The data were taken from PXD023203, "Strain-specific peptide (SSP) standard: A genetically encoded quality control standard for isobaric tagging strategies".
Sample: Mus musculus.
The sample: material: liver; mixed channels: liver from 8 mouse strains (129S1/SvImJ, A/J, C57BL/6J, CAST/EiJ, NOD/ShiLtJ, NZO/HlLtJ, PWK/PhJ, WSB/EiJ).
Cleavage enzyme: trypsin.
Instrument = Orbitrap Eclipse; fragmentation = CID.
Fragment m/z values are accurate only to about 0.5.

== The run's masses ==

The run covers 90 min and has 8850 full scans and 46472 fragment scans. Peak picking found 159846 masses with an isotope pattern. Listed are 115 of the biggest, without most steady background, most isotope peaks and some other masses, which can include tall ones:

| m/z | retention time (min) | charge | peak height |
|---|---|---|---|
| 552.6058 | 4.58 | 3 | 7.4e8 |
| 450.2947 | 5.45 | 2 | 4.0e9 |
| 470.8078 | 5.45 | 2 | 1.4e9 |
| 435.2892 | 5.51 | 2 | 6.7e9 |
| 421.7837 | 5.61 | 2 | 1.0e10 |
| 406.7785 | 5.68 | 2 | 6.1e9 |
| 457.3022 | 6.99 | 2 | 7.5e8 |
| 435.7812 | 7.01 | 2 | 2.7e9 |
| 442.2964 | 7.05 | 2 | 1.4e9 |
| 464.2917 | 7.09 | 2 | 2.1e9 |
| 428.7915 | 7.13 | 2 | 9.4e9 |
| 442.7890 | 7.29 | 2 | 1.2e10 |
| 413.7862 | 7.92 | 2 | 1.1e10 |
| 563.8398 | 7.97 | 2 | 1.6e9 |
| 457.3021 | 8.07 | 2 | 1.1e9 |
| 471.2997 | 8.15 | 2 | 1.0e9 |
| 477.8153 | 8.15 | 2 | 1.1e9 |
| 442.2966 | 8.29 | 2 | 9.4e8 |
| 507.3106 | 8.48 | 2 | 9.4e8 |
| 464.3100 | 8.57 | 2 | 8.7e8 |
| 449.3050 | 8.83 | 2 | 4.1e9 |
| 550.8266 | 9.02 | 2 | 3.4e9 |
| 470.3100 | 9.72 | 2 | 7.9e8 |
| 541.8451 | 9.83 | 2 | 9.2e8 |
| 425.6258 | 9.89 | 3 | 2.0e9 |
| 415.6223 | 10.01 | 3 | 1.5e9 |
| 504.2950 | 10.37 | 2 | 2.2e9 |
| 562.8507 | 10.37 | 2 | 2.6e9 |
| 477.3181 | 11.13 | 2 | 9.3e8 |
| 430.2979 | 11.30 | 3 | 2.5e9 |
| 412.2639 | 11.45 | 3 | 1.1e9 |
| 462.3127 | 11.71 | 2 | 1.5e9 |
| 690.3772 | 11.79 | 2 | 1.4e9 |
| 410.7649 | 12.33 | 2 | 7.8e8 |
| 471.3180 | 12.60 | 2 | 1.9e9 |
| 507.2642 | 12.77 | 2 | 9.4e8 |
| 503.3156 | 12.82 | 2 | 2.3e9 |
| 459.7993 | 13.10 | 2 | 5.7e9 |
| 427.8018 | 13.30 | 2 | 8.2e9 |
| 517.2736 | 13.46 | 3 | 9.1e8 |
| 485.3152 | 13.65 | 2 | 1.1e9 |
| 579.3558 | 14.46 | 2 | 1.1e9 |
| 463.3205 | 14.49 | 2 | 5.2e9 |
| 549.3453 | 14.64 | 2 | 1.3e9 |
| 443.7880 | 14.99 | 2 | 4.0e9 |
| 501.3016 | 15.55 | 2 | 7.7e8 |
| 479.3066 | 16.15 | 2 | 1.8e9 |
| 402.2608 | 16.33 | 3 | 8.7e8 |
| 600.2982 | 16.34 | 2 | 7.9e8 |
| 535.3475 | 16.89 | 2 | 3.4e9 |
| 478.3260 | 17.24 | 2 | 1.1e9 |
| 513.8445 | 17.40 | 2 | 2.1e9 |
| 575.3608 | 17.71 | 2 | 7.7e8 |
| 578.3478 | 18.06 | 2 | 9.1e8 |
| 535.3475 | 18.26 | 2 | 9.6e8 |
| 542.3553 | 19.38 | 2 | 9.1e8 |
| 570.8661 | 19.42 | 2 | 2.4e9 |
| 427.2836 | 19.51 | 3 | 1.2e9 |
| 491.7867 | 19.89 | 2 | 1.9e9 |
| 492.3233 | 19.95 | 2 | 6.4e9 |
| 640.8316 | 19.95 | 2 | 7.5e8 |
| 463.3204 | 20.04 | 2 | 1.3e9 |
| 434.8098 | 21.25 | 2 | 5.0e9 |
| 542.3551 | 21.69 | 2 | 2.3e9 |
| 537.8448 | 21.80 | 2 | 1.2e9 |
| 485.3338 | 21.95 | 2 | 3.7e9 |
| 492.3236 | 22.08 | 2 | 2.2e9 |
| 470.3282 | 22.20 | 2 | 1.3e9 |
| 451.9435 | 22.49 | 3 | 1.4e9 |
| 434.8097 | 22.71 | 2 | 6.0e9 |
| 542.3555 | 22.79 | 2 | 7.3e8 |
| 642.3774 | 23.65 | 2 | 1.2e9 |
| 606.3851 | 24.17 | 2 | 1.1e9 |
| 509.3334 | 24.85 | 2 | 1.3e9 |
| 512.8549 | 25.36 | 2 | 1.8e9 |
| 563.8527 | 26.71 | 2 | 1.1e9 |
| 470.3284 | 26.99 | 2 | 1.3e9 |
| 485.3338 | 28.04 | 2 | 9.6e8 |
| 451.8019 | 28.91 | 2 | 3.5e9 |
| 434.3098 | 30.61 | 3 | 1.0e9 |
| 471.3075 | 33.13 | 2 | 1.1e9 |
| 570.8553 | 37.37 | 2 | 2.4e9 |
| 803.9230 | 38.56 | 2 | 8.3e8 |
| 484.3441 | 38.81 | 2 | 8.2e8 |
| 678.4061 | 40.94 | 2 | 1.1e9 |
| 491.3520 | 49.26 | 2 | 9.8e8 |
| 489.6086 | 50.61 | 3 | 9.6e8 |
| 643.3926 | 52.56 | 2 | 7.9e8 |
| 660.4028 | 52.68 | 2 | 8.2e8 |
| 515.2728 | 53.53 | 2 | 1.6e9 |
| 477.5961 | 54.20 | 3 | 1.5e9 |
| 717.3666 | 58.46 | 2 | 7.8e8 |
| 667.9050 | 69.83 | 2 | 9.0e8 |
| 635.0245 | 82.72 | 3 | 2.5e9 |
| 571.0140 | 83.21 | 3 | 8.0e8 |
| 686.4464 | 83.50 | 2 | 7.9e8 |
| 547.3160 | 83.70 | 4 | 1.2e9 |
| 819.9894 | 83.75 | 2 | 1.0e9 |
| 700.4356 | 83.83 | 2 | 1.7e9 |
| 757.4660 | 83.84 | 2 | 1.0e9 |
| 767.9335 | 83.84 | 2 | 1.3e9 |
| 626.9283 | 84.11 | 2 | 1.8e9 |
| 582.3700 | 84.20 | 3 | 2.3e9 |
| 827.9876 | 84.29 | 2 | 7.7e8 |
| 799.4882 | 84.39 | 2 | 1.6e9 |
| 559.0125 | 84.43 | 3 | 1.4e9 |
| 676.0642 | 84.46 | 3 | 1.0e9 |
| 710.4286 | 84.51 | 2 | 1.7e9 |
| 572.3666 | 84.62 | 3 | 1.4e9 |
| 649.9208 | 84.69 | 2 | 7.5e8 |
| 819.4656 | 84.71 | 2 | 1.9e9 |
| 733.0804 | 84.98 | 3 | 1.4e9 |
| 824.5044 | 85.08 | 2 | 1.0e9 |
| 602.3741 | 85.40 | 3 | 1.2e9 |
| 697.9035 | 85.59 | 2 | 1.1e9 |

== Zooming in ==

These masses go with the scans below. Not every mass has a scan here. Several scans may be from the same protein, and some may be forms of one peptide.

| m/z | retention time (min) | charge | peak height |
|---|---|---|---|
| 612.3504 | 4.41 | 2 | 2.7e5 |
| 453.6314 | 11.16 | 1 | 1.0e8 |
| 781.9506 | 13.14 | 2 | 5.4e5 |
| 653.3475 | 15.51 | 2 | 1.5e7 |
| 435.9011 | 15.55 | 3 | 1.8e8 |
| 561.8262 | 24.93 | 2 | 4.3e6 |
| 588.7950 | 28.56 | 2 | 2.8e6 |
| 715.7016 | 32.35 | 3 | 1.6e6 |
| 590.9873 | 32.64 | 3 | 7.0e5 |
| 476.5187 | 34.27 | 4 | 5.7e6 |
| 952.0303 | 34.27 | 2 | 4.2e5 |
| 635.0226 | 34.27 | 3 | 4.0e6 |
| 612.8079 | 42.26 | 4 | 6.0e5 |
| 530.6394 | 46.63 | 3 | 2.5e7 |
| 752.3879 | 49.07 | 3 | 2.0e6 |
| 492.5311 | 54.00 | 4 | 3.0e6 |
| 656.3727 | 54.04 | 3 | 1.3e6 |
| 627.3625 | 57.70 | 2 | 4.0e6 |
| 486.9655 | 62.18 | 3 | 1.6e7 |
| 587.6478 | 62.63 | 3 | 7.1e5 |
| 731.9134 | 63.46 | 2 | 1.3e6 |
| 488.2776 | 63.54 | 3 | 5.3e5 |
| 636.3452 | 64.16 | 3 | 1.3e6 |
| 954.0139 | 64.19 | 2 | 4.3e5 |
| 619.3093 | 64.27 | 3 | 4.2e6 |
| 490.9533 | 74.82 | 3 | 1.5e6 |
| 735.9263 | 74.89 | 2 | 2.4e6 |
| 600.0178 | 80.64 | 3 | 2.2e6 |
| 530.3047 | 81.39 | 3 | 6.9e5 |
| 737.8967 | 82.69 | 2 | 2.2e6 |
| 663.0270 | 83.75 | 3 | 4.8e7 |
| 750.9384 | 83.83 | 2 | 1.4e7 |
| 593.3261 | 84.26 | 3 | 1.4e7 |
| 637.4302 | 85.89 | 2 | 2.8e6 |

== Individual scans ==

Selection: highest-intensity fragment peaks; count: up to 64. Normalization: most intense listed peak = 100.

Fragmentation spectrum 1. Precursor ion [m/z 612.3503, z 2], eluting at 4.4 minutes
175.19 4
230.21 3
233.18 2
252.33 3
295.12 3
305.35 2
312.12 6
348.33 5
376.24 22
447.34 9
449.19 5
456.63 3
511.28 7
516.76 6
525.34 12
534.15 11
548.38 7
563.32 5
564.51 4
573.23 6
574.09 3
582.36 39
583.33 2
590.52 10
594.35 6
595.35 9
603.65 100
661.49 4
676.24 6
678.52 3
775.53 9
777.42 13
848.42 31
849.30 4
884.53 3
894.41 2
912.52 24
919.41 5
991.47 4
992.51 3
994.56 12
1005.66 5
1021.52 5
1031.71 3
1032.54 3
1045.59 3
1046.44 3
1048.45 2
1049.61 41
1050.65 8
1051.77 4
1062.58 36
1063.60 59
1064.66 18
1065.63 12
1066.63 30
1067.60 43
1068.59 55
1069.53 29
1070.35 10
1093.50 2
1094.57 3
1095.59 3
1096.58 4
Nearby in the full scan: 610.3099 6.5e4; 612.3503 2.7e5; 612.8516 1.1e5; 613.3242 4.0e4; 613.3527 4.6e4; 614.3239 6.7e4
Leading candidate: (+304.21)-AATINHHR
Confidence: very high
From: Long-chain fatty acid transport protein 2 (Slc27a2, O35488)
Assigned peaks:
175.19  y(1)
295.12  y(2)-NH3
312.12  y(2)
348.33  a(1)
376.24  b(1)
447.34  b(2)
449.19  y(3)
525.34  b(7)++
548.38  b(3)
563.32  y(4)
603.65  parent-H2O++
661.49  b(4)
775.53  b(5)
777.42  y(6)
848.42  y(7)
849.30  y(7) 13C
884.53  a(6)
912.52  b(6)
1031.71  b(7)-H2O
1032.54  b(7)-NH3
1049.61  b(7)
1050.65  b(7) 13C

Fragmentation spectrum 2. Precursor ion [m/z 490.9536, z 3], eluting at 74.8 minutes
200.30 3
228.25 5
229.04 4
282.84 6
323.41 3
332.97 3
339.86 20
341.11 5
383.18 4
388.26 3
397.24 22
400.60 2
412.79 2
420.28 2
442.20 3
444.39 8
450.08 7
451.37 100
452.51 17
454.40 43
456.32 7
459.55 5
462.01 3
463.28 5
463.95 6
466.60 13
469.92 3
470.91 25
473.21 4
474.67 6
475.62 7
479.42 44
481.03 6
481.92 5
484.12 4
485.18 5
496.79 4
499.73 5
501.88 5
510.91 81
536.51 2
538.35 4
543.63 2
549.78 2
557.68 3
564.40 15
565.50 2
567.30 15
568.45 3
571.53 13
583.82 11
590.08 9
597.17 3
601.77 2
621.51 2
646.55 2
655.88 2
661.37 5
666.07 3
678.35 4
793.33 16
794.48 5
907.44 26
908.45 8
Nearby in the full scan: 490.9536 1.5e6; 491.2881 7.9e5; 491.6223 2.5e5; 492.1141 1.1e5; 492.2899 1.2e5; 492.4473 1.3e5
Leading candidate: (+304.21)-FDPENIK(+304.21)
Confidence: very high
From: Leukotriene-B4 omega-hydroxylase 3 (Cyp4f14, Q9EP75)
Assigned peaks:
339.86  y(3)++
397.24  b(4)++
451.37  y(1)
452.51  y(1) 13C
454.40  b(5)++
510.91  b(6)++
564.40  y(2)
565.50  y(2) 13C
567.30  b(2)
568.45  b(2) 13C
661.37  y(3)-NH3
678.35  y(3)
793.33  b(4)
794.48  b(4) 13C
907.44  b(5)
908.45  b(5) 13C

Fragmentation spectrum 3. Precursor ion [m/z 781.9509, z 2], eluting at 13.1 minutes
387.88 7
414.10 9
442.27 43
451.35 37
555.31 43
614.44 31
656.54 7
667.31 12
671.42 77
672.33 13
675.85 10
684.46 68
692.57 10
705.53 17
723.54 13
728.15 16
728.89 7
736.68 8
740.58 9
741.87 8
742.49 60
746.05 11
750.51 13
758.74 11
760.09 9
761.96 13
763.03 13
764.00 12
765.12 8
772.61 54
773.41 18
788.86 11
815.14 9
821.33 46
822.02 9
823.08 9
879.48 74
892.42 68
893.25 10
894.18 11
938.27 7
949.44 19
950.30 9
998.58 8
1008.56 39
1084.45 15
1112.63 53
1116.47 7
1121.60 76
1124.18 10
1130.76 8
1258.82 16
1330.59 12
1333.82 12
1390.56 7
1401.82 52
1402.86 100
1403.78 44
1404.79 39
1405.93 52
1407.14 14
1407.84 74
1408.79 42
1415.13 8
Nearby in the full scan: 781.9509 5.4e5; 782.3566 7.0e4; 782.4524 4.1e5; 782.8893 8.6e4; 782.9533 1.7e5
Leading candidate: (+304.21)-HLEHAGYK(+304.21)
Confidence: very high
From: Phosphomannomutase 2 (Pmm2, Q9Z2M7)
Assigned peaks:
442.27  b(1)
451.35  y(1)
555.31  b(2)
614.44  y(2)
656.54  a(3)
671.42  y(3)
672.33  y(3) 13C
684.46  b(3)
742.49  y(4)
772.61  parent-H2O++
821.33  b(4)
879.48  y(5)
892.42  b(5)
893.25  b(5) 13C
949.44  b(6)
950.30  b(6) 13C
1008.56  y(6)
1112.63  b(7)
1121.60  y(7)

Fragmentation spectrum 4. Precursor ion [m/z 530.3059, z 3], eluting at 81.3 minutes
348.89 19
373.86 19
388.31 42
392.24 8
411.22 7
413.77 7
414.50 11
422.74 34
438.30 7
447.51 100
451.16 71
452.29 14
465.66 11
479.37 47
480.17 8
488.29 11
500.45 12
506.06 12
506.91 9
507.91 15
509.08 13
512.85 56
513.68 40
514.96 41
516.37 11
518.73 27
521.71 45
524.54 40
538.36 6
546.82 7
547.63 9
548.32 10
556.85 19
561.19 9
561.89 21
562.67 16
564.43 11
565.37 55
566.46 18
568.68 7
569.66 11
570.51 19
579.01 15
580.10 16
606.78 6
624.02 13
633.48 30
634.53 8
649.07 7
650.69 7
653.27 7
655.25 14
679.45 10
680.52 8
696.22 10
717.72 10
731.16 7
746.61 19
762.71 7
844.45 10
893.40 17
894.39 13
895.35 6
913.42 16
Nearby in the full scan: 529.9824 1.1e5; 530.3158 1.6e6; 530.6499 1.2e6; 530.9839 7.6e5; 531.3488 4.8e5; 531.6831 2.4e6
Leading candidate: (+304.21)-SPSIGFMNK(+304.21)
Confidence: very high
From: Ubiquitin-conjugating enzyme E2 H (Ube2h, P62257)
Assigned peaks:
348.89  y(3)++
373.86  b(5)++
392.24  b(1)
422.74  y(4)++
438.30  b(6)-H2O++
447.51  b(6)++
451.16  y(1) or y(5)++
512.85  b(7)++
524.54  parent-H2O+++
548.32  a(3) or y(2)-NH3
565.37  y(2)
566.46  y(2) 13C
696.22  y(3)
893.40  b(6)

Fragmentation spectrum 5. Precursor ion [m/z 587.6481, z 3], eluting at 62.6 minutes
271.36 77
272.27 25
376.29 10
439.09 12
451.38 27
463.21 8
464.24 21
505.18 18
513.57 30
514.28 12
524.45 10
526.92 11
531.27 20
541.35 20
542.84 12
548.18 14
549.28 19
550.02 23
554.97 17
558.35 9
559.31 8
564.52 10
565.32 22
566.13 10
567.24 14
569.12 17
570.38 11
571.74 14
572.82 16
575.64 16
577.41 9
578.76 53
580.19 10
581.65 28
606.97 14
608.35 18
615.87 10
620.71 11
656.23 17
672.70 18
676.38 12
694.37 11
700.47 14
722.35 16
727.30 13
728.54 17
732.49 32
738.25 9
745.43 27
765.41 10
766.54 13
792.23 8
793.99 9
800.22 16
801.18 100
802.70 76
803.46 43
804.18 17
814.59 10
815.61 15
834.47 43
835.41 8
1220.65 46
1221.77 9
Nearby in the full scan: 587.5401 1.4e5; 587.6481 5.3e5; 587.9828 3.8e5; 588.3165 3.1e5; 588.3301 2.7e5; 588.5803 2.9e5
Leading candidate: (+304.21)-AECPELSADLRPR
Confidence: very high
From: Alpha-tocopherol transfer protein (Ttpa, Q8BWP5)
Assigned peaks:
271.36  y(4)++
376.29  b(1)
464.24  y(8)++
541.35  y(4)
577.41  y(10)++
608.35  b(3)
745.43  b(11)++
793.99  b(12)++
814.59  y(7)
834.47  b(5)
835.41  b(5) 13C
1220.65  b(9)
1221.77  b(9) 13C

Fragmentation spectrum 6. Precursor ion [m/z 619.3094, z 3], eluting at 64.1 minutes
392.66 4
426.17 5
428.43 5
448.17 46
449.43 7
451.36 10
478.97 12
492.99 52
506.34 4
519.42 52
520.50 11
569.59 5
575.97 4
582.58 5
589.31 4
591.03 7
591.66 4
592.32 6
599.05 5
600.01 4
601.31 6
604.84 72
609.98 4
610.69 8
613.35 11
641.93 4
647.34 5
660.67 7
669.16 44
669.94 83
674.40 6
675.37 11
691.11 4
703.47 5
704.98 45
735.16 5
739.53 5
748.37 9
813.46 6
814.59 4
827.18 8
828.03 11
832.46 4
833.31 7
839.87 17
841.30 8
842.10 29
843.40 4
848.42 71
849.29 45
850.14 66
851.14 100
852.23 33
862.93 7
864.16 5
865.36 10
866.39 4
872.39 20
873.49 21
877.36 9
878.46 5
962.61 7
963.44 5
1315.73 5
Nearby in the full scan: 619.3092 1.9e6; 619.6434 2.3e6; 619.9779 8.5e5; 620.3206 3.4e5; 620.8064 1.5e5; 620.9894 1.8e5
Leading candidate: (+304.21)-VDGVSAEPTPESWR plus a sodium ion in place of a proton (+21.982 Da), site not determined
Confidence: high
From: Long-chain fatty acid transport protein 2 (Slc27a2, O35488)
Assigned peaks:
448.17  y(3)
492.99  b(7)++
519.42  b(2)
520.50  b(2) 13C
613.35  parent-H2O+++
669.16  y(12)++
674.40  y(5)
675.37  b(4)
704.98  b(11)++
748.37  b(12)++
833.31  b(6)
872.39  y(7)

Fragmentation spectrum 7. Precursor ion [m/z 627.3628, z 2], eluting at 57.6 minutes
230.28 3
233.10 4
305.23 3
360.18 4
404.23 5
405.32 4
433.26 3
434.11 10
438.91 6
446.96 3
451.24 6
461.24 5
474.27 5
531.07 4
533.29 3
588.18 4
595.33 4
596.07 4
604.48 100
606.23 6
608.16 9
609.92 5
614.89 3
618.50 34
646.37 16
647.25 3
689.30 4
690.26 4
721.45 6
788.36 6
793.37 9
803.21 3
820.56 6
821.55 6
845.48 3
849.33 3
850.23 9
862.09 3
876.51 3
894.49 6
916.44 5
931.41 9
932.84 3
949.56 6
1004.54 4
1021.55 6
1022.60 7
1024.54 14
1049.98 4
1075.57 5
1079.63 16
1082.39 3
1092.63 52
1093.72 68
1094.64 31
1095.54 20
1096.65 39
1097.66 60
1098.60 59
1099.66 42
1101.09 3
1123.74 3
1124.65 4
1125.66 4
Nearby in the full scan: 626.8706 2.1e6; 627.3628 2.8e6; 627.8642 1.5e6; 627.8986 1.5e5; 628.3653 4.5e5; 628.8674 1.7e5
Leading candidate: (+304.21)-T(+27.99)VIFTQGR
Confidence: low
From: Adenosine kinase (Adk, P55264), if the peptide is right
Assigned peaks:
360.18  y(3)
434.11  b(1)
461.24  y(4)
533.29  b(2)
608.16  y(5)
618.50  parent-H2O++
646.37  b(3)
647.25  b(3) 13C
721.45  y(6)
793.37  b(4)
820.56  y(7)
876.51  b(5)-H2O
894.49  b(5)
1004.54  b(6)-H2O
1022.60  b(6)
1079.63  b(7)

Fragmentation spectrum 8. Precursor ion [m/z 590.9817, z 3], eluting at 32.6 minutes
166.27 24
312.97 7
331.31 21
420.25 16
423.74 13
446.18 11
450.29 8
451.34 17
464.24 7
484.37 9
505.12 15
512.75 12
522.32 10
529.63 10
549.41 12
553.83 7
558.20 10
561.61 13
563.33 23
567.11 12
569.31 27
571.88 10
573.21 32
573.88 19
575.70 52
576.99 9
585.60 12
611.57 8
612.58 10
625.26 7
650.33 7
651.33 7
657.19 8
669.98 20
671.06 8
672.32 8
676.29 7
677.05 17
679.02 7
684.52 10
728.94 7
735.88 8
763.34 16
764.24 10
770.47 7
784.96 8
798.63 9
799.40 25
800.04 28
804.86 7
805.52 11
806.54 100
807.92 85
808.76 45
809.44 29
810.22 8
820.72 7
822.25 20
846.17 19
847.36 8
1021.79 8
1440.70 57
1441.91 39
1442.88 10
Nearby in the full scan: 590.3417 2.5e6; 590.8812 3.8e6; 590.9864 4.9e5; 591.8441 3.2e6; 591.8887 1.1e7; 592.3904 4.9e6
Leading candidate: (+304.21)-DETLTYAQVDRR
Confidence: very high
From: Long-chain fatty acid transport protein 2 (Slc27a2, O35488)
Assigned peaks:
166.27  y(2)++
331.31  y(2)
420.25  b(1)
446.18  y(3)
451.34  y(11)+++
505.12  y(8)++ or b(6)-H2O++
549.41  b(2)
561.61  y(9)++
650.33  b(3)
676.29  y(11)++
763.34  b(4)
764.24  b(4) 13C
799.40  b(11)++
1440.70  b(10)

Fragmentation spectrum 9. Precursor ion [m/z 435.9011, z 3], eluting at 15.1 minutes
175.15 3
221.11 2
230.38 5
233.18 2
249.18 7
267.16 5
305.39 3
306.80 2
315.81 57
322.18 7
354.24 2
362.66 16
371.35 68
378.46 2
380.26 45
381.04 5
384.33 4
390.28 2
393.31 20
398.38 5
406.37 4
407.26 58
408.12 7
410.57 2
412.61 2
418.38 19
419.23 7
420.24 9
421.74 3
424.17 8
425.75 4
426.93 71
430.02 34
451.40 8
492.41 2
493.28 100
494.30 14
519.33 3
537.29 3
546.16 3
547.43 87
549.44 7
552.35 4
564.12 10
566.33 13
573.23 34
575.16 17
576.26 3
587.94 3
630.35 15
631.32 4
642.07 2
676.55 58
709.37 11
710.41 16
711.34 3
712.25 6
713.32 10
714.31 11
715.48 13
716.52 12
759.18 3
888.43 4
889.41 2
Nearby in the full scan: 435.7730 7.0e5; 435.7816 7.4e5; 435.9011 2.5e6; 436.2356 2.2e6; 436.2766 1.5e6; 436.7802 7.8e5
Leading candidate: (+304.21)-IEEHGNFR
Confidence: very high
From: Major urinary protein 17 (Mup17, B5X0G2)
Assigned peaks:
175.15  y(1)
315.81  y(5)++
322.18  y(2)
371.35  y(6)-H2O++
380.26  y(6)++
390.28  a(1)
407.26  b(4)++
418.38  b(1)
426.93  b(5)-H2O++
430.02  parent-H2O+++
493.28  y(4)
494.30  y(4) 13C
519.33  a(2)
547.43  b(2)
566.33  b(7)++
630.35  y(5)
631.32  y(5) 13C
676.55  b(3)
888.43  y(7)
889.41  y(7) 13C

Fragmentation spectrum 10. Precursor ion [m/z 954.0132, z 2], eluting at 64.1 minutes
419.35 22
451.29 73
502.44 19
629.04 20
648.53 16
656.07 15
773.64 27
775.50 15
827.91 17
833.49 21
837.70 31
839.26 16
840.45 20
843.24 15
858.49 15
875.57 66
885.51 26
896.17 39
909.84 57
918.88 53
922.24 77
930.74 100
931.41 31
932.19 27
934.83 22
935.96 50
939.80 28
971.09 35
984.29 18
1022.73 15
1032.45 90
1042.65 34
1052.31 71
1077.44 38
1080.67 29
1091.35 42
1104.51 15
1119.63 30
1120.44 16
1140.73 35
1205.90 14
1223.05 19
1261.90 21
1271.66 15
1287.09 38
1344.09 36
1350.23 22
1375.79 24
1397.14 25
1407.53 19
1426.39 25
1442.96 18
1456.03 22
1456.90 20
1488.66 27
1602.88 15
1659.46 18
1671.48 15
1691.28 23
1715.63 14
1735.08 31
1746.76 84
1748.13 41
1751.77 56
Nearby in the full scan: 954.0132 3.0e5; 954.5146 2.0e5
Leading candidate: (+304.21)-NINNDTTYCIK(+304.21)
Confidence: very high
From: Endoribonuclease LACTB2 (Lactb2, Q99KR3)
Assigned peaks:
419.35  b(1)
451.29  y(1)
858.49  b(5)-NH3
875.57  b(5)
931.41  y(5)
1032.45  y(6)
1077.44  b(7)
1375.79  y(9)
1488.66  y(10)

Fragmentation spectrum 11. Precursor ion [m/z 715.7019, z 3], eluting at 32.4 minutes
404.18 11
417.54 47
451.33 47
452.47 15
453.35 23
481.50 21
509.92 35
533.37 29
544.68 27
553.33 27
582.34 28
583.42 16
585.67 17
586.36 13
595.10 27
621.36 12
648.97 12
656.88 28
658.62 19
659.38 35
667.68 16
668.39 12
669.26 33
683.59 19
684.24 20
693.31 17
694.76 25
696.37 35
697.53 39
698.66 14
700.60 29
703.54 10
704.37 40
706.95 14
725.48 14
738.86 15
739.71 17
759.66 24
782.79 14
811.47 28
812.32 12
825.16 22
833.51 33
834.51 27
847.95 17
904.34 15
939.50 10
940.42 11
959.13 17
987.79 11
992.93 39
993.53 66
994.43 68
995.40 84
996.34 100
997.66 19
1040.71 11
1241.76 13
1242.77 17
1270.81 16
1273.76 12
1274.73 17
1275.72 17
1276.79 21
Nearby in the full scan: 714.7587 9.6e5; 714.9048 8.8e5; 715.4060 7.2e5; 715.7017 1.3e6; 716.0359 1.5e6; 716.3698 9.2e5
Leading candidate: unknown

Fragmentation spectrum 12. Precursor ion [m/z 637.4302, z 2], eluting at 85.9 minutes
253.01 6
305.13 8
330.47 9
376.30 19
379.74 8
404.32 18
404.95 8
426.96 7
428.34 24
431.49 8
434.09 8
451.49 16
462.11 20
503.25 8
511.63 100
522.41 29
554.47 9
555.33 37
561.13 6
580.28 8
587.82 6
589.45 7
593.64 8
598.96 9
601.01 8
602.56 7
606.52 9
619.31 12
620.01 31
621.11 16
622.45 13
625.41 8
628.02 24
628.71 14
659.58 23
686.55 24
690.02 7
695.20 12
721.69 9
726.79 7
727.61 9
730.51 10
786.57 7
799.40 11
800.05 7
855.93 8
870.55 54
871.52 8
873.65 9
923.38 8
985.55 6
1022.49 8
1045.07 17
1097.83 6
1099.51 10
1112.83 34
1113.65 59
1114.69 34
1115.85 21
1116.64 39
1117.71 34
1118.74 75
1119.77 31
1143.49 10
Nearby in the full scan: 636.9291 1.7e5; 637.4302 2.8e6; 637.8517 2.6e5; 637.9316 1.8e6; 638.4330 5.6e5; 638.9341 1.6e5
Leading candidate: (+304.21)-VALALTLLR
Confidence: high
From: Leukotriene-B4 omega-hydroxylase 3 (Cyp4f14, Q9EP75) (or a close relative)
Assigned peaks:
376.30  a(1)
404.32  b(1)
426.96  y(8)-H2O++
628.71  parent-H2O++
659.58  b(4)
686.55  y(6)
799.40  y(7)
870.55  y(8)
871.52  y(8) 13C
873.65  b(6)

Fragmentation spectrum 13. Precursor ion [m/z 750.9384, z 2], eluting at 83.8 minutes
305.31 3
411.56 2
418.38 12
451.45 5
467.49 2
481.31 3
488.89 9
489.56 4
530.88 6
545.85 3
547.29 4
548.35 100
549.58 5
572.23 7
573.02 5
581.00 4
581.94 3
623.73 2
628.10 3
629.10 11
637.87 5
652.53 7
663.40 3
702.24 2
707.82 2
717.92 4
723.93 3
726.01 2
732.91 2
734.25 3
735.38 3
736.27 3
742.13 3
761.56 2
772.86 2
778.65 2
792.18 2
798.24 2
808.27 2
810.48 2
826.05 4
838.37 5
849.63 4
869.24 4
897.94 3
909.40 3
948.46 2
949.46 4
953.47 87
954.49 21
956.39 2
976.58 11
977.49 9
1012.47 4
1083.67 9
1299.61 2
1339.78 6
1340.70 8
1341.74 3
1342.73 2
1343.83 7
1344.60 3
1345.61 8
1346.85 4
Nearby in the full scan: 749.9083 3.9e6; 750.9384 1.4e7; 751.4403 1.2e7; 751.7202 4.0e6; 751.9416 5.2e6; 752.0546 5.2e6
Leading candidate: (+304.21)-IAYWDPK(+304.21)
Confidence: very high
From: Alpha-tocopherol transfer protein (Ttpa, Q8BWP5)
Assigned peaks:
418.38  b(1)
451.45  y(1)
489.56  b(2)
548.35  y(2)
652.53  b(3)
663.40  y(3)
849.63  y(4)
953.47  b(5)
954.49  b(5) 13C
1083.67  y(6)

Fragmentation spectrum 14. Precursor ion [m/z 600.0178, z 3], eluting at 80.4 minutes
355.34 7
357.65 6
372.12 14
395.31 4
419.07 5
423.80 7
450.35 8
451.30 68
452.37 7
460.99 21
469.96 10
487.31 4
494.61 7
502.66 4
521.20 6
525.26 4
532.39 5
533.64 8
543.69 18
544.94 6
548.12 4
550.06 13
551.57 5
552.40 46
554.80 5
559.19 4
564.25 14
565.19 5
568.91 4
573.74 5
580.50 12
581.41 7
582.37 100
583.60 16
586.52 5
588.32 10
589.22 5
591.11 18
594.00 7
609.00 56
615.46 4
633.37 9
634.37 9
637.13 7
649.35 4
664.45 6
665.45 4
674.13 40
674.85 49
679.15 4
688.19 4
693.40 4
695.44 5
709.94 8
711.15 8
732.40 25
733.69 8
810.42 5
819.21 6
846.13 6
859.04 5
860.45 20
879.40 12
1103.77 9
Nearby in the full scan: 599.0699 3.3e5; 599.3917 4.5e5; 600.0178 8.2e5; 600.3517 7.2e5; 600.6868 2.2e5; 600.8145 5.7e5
Leading candidate: (+304.21)-NLTVQQDIMK(+304.21)
Confidence: very high
From: Hydroxyacylglutathione hydrolase, mitochondrial (Hagh, Q99KB8)
Assigned peaks:
451.30  y(1)
452.37  y(1) 13C
460.99  y(5)-H2O++
469.96  y(5)++
532.39  b(2)
552.40  b(7)++
564.25  y(2)-H2O
565.19  y(2)-H2O 13C
582.37  y(2)
609.00  b(8)++
633.37  b(3)
674.85  b(9)++
695.44  y(3)
732.40  b(4)
810.42  y(4)
860.45  b(5)

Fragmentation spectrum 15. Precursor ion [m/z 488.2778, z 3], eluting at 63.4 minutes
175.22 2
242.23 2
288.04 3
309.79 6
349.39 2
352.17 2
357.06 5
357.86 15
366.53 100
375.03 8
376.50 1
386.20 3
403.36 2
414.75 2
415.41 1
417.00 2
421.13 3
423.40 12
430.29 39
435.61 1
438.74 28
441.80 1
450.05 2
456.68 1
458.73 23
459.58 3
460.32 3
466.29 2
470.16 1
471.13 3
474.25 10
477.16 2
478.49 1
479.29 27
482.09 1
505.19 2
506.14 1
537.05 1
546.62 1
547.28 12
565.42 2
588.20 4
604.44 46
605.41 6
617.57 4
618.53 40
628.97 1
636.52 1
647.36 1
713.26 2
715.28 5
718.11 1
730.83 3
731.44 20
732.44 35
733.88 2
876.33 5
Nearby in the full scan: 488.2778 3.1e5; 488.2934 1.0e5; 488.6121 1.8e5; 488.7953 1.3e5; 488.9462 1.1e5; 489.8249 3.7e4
Leading candidate: (+304.21)-AELLQGGDSLR
Confidence: very high
From: Vesicle transport protein SEC20 (Bnip1, Q6QD59)
Assigned peaks:
175.22  y(1)
288.04  y(2)
357.86  y(7)-H2O++
366.53  y(7)++ or b(4)++
423.40  y(8)++
430.29  b(5)++
458.73  b(6)++
477.16  a(2)
547.28  y(5)
604.44  y(6)
605.41  y(6) 13C
618.53  b(3)
731.44  b(4)
732.44  y(7)

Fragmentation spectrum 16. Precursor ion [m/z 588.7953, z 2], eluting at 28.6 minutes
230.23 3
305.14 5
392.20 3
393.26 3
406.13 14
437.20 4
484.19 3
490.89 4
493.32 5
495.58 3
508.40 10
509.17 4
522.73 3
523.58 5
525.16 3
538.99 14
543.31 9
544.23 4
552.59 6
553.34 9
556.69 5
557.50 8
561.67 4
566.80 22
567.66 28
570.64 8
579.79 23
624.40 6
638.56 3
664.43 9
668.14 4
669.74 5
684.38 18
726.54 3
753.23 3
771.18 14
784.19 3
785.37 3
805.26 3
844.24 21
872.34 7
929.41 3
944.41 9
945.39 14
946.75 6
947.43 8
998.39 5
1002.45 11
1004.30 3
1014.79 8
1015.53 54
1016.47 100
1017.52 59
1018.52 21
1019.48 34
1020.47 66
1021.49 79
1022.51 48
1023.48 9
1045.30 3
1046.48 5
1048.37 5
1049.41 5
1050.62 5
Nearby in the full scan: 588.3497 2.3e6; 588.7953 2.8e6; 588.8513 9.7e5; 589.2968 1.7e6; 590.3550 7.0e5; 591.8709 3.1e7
Leading candidate: (+304.21)-TFMC(+57.02)TGR
Confidence: high
From: Delta(24)-sterol reductase (Dhcr24, Q8VCH6)
Assigned peaks:
406.13  b(1)
493.32  y(4)
525.16  a(2)
553.34  b(2)
579.79  parent-H2O++
684.38  b(3)
753.23  y(6)-H2O
771.18  y(6)
844.24  b(4)
945.39  b(5)
1002.45  b(6)

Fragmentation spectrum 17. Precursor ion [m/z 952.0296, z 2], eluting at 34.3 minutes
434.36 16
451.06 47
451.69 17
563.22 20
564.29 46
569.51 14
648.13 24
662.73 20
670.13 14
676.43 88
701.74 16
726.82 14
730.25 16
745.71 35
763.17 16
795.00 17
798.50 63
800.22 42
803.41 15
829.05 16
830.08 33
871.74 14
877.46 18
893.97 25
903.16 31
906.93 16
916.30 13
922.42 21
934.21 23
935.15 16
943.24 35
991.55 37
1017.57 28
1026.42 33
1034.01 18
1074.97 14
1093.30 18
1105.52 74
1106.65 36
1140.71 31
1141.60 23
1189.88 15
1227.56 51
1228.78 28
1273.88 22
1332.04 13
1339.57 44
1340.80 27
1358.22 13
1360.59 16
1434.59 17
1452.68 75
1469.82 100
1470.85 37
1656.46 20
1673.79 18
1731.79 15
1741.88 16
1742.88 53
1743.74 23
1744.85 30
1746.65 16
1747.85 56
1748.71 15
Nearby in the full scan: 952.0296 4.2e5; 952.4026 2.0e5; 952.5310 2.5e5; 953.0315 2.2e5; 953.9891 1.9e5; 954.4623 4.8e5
Leading candidate: (+304.21)-EEISNNNPHLK(+304.21)
Confidence: very high
From: GrpE protein homolog 1, mitochondrial (Grpel1, Q99LP6)
Assigned peaks:
434.36  b(1) or y(1)-NH3
451.06  y(1)
563.22  b(2)
564.29  y(2)
676.43  b(3)
763.17  b(4)
798.50  y(4)
877.46  b(5)
943.24  parent-H2O++
991.55  b(6)
1026.42  y(6)
1105.52  b(7)
1106.65  b(7) 13C
1140.71  y(7)
1141.60  y(7) 13C
1227.56  y(8)
1339.57  b(9)
1434.59  b(10)-H2O
1452.68  b(10)
1469.82  y(10)
1470.85  y(10) 13C

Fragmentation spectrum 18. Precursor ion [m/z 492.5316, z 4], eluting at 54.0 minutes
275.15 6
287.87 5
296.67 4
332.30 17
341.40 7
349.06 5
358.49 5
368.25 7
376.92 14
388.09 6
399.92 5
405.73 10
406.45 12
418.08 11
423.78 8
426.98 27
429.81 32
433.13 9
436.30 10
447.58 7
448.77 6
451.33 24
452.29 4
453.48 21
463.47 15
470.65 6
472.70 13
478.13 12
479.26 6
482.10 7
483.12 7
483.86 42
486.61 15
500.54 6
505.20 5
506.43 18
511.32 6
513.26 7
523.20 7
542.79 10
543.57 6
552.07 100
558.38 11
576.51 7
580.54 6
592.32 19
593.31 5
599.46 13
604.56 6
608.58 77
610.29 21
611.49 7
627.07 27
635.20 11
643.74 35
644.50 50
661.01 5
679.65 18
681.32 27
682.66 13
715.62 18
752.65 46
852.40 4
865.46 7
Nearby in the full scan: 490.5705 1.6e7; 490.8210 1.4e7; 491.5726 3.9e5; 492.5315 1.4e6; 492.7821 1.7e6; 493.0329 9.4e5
Leading candidate: (+304.21)-MSSAALIHHYTK(+304.21)
Confidence: very high
From: 4-hydroxy-2-oxoglutarate aldolase, mitochondrial (Hoga1, Q9DCU9)
Assigned peaks:
426.98  y(4)++
429.81  y(8)+++
433.13  b(6)++ or y(1)-H2O
436.30  b(1)
451.33  y(1)
452.29  y(1) 13C
453.48  y(9)+++
472.70  b(10)+++
523.20  b(2)
552.07  y(6)++
558.38  b(8)++
592.32  b(3)-H2O
593.31  b(3)-H2O 13C
608.58  y(7)++
610.29  b(3)
627.07  b(9)++
643.74  y(8)++
679.65  y(9)++
681.32  b(4)
715.62  y(3)
852.40  y(4)
865.46  b(6)

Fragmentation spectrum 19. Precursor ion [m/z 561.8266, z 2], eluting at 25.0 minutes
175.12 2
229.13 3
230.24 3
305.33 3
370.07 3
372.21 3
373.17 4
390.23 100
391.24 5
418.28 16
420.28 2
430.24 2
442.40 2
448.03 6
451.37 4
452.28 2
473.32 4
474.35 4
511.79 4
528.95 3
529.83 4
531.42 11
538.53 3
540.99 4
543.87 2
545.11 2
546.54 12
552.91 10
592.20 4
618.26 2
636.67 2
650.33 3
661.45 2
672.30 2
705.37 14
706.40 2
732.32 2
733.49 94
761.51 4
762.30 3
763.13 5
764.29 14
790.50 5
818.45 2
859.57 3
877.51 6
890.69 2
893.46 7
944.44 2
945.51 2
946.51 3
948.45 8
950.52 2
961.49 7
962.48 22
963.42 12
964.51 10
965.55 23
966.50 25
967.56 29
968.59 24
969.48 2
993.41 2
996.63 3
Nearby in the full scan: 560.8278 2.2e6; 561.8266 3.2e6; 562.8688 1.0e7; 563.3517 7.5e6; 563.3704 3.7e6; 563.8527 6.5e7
Leading candidate: (+304.21)-LISDGSAR
Confidence: very high
From: Leukotriene-B4 omega-hydroxylase 3 (Cyp4f14, Q9EP75)
Assigned peaks:
175.12  y(1)
229.13  y(2)-NH3
372.21  y(4)-H2O
373.17  y(4)-NH3
390.23  y(4)
391.24  y(4) 13C
418.28  b(1)
531.42  b(2)
552.91  parent-H2O++
592.20  y(6)
705.37  y(7)
706.40  y(7) 13C
733.49  b(4)
790.50  b(5)
859.57  b(6)-H2O
877.51  b(6)
948.45  b(7)

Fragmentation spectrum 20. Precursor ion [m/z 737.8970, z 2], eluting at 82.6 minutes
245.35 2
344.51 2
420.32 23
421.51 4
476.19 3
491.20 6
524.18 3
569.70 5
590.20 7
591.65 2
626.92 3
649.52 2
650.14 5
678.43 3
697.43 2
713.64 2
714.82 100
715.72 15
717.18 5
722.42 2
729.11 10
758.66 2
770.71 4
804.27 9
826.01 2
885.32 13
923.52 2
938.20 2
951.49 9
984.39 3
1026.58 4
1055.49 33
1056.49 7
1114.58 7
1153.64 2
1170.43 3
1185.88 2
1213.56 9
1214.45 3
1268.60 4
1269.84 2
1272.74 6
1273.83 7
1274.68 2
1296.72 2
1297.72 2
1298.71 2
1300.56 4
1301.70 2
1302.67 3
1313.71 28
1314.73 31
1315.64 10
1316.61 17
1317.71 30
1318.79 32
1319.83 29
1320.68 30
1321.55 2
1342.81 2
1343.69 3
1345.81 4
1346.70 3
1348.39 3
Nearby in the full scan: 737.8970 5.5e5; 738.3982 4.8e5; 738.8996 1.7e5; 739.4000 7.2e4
Leading candidate: (+304.21)-DAVS(+27.99)VFYVSR
Confidence: high
From: Long-chain fatty acid transport protein 2 (Slc27a2, O35488)
Assigned peaks:
420.32  b(1)
421.51  b(1) 13C
491.20  b(2)
524.18  y(4)
590.20  b(3)
729.11  parent-H2O++
804.27  b(5)
885.32  y(7)
923.52  a(6)
951.49  b(6)
984.39  y(8)
1055.49  y(9)
1056.49  y(9) 13C
1114.58  b(7)
1213.56  b(8)
1214.45  b(8) 13C
1300.56  b(9)
1301.70  b(9) 13C

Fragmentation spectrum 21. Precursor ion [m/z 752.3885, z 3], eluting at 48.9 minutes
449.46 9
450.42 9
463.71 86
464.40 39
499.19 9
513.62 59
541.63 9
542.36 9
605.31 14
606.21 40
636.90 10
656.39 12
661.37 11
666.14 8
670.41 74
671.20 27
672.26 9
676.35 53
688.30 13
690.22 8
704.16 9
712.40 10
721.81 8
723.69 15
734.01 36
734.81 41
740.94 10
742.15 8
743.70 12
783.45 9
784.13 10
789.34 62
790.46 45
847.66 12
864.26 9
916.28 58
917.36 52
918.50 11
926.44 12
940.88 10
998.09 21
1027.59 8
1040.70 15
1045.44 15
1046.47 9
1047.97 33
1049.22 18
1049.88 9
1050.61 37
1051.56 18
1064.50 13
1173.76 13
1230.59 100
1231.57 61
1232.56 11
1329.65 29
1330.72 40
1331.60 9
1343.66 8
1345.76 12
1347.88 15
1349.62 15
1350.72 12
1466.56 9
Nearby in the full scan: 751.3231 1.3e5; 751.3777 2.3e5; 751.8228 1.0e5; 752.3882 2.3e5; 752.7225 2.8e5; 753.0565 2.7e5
Leading candidate: (+304.21)-ATQAIHVGQEPEQWNSR
Confidence: very high
From: Cystathionine gamma-lyase (Cth, Q8VCN5)
Assigned peaks:
463.71  b(6)++
513.62  b(7)++
541.63  b(8)++
605.31  b(3)
606.21  b(9)++
656.39  y(11)-H2O++
661.37  b(10)-H2O++
670.41  b(10)++
676.35  b(4)
690.22  y(5)
734.01  y(12)++
783.45  b(12)++
789.34  b(5)
847.66  b(13)++
916.28  y(7)
926.44  b(6)
940.88  y(16)++ or b(14)++
1027.59  y(8)-H2O
1045.44  y(8)
1046.47  y(8) 13C
1230.59  y(10)
1231.57  y(10) 13C
1329.65  y(11)
1466.56  y(12)

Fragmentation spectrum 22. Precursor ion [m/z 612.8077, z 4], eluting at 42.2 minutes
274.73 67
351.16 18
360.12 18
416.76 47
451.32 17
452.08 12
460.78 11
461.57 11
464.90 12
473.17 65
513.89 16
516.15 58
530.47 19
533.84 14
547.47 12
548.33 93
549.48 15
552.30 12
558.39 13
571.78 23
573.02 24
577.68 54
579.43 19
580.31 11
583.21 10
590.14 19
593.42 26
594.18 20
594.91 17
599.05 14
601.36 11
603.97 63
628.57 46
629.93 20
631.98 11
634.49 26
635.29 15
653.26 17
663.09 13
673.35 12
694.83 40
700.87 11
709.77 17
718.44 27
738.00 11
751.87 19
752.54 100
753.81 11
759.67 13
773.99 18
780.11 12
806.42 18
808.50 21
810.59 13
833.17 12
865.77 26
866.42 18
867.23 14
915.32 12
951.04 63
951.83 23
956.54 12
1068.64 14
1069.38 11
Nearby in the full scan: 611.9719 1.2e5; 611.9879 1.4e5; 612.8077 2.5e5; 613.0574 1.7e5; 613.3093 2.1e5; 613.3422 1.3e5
Leading candidate: (+304.21)-NNGQNLDEDLGHC(+57.02)EPK(+304.21)
Confidence: very high
From: GrpE protein homolog 1, mitochondrial (Grpel1, Q99LP6)
Assigned peaks:
274.73  y(2)++
416.76  b(5)++
451.32  y(1)
516.15  y(6)++ or b(2)-NH3
548.33  y(2)
549.48  y(2) 13C
577.68  y(12)+++
590.14  b(3)
694.83  y(9)++
718.44  b(4)
738.00  b(11)++
752.54  y(10)++
806.42  b(12)++
951.04  b(14)++

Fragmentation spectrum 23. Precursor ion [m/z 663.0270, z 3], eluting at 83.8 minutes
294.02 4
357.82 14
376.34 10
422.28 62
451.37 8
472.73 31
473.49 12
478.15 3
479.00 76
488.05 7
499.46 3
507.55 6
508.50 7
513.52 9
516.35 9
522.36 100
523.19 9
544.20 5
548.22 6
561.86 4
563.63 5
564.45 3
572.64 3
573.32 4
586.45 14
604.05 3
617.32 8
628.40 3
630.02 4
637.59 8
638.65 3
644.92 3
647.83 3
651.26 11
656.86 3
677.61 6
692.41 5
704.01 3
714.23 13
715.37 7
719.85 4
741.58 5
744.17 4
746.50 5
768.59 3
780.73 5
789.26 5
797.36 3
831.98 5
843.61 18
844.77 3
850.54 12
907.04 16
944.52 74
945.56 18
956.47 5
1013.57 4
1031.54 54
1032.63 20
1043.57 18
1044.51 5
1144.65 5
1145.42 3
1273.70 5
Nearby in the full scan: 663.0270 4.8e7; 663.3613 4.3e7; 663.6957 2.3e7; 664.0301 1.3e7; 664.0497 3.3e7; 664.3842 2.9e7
Leading candidate: (+304.21)-APLQELSPTEEEALR
Confidence: very high
From: 4-hydroxy-2-oxoglutarate aldolase, mitochondrial (Hoga1, Q9DCU9)
Assigned peaks:
357.82  b(4)++
376.34  b(1)
422.28  b(5)++
472.73  y(8)++
479.00  b(6)++
513.52  b(7)-H2O++
516.35  y(9)++
522.36  b(7)++
586.45  b(3)
617.32  y(5)
637.59  y(11)++
746.50  y(6)
843.61  b(5)
844.77  b(5) 13C
850.54  b(13)++
907.04  b(14)++
944.52  y(8)
945.56  y(8) 13C
1031.54  y(9)
1032.63  y(9) 13C
1043.57  b(7)
1044.51  b(7) 13C
1144.65  y(10)
1273.70  y(11)

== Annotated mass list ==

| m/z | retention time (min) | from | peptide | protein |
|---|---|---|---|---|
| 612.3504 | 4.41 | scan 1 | (+304.21)-AATINHHR | Slc27a2 |
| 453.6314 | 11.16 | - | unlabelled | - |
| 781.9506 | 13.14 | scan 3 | (+304.21)-HLEHAGYK(+304.21) | Pmm2 |
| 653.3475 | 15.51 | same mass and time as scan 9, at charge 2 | (+304.21)-IEEHGNFR | Mup17 |
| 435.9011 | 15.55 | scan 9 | (+304.21)-IEEHGNFR | Mup17 |
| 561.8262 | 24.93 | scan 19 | (+304.21)-LISDGSAR | Cyp4f14 |
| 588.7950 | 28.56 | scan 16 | (+304.21)-TFMC(+57.02)TGR | Dhcr24 |
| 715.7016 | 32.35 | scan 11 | unlabelled | - |
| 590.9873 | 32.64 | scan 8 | (+304.21)-DETLTYAQVDRR | Slc27a2 |
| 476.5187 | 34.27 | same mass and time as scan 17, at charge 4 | (+304.21)-EEISNNNPHLK(+304.21) | Grpel1 |
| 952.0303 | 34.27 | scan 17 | (+304.21)-EEISNNNPHLK(+304.21) | Grpel1 |
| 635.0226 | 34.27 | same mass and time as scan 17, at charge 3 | (+304.21)-EEISNNNPHLK(+304.21) | Grpel1 |
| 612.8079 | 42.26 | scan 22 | (+304.21)-NNGQNLDEDLGHC(+57.02)EPK(+304.21) | Grpel1 |
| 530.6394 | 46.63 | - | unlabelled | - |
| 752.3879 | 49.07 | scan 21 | (+304.21)-ATQAIHVGQEPEQWNSR | Cth |
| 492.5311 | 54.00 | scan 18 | (+304.21)-MSSAALIHHYTK(+304.21) | Hoga1 |
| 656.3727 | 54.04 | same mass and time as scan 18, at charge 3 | (+304.21)-MSSAALIHHYTK(+304.21) | Hoga1 |
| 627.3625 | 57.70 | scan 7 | (+304.21)-T(+27.99)VIFTQGR (only a guess) | Adk, if the peptide is right |
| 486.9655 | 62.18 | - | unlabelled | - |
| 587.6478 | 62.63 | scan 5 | (+304.21)-AECPELSADLRPR | Ttpa |
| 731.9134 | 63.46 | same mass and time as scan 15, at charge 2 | (+304.21)-AELLQGGDSLR | Bnip1 |
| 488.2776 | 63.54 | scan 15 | (+304.21)-AELLQGGDSLR | Bnip1 |
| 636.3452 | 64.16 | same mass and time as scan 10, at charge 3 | (+304.21)-NINNDTTYCIK(+304.21) | Lactb2 |
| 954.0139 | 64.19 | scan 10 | (+304.21)-NINNDTTYCIK(+304.21) | Lactb2 |
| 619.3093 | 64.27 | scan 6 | (+304.21)-VDGVSAEPTPESWR with a sodium ion in place of a proton (+21.982 Da) (unlocalised) | Slc27a2 |
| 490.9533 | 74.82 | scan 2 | (+304.21)-FDPENIK(+304.21) | Cyp4f14 |
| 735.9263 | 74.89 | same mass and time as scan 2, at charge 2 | (+304.21)-FDPENIK(+304.21) | Cyp4f14 |
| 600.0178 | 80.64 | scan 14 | (+304.21)-NLTVQQDIMK(+304.21) | Hagh |
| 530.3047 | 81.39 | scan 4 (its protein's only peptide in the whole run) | (+304.21)-SPSIGFMNK(+304.21) | Ube2h (rests on one peptide) |
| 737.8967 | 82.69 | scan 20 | (+304.21)-DAVS(+27.99)VFYVSR | Slc27a2 |
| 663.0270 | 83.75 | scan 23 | (+304.21)-APLQELSPTEEEALR | Hoga1 |
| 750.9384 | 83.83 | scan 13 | (+304.21)-IAYWDPK(+304.21) | Ttpa |
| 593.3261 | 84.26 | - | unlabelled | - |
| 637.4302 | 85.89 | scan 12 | (+304.21)-VALALTLLR | Cyp4f14 (or a close relative) |

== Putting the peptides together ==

- Scans 1, 6, 8 and 20: 4 peptides of Long-chain fatty acid transport protein 2 (Slc27a2, O35488). These scans cover residues 76-87, 175-184, 198-211 and 234-241 of its 620 residues.
- Scans 2, 12 and 19: 3 peptides of Leukotriene-B4 omega-hydroxylase 3 (Cyp4f14, Q9EP75). These scans cover residues 181-188, 445-451 and 480-488 of its 524 residues. 1 of the peptides could also come from a close relative.
- Scans 5 and 13: 2 peptides of Alpha-tocopherol transfer protein (Ttpa, Q8BWP5). These scans cover residues 78-90 and 119-125 of its 278 residues.
- Scans 17 and 22: 2 peptides of GrpE protein homolog 1, mitochondrial (Grpel1, Q99LP6). These scans cover residues 35-50 and 128-138 of its 217 residues.
- Scans 18 and 23: 2 peptides of 4-hydroxy-2-oxoglutarate aldolase, mitochondrial (Hoga1, Q9DCU9). These scans cover residues 139-150 and 298-312 of its 321 residues.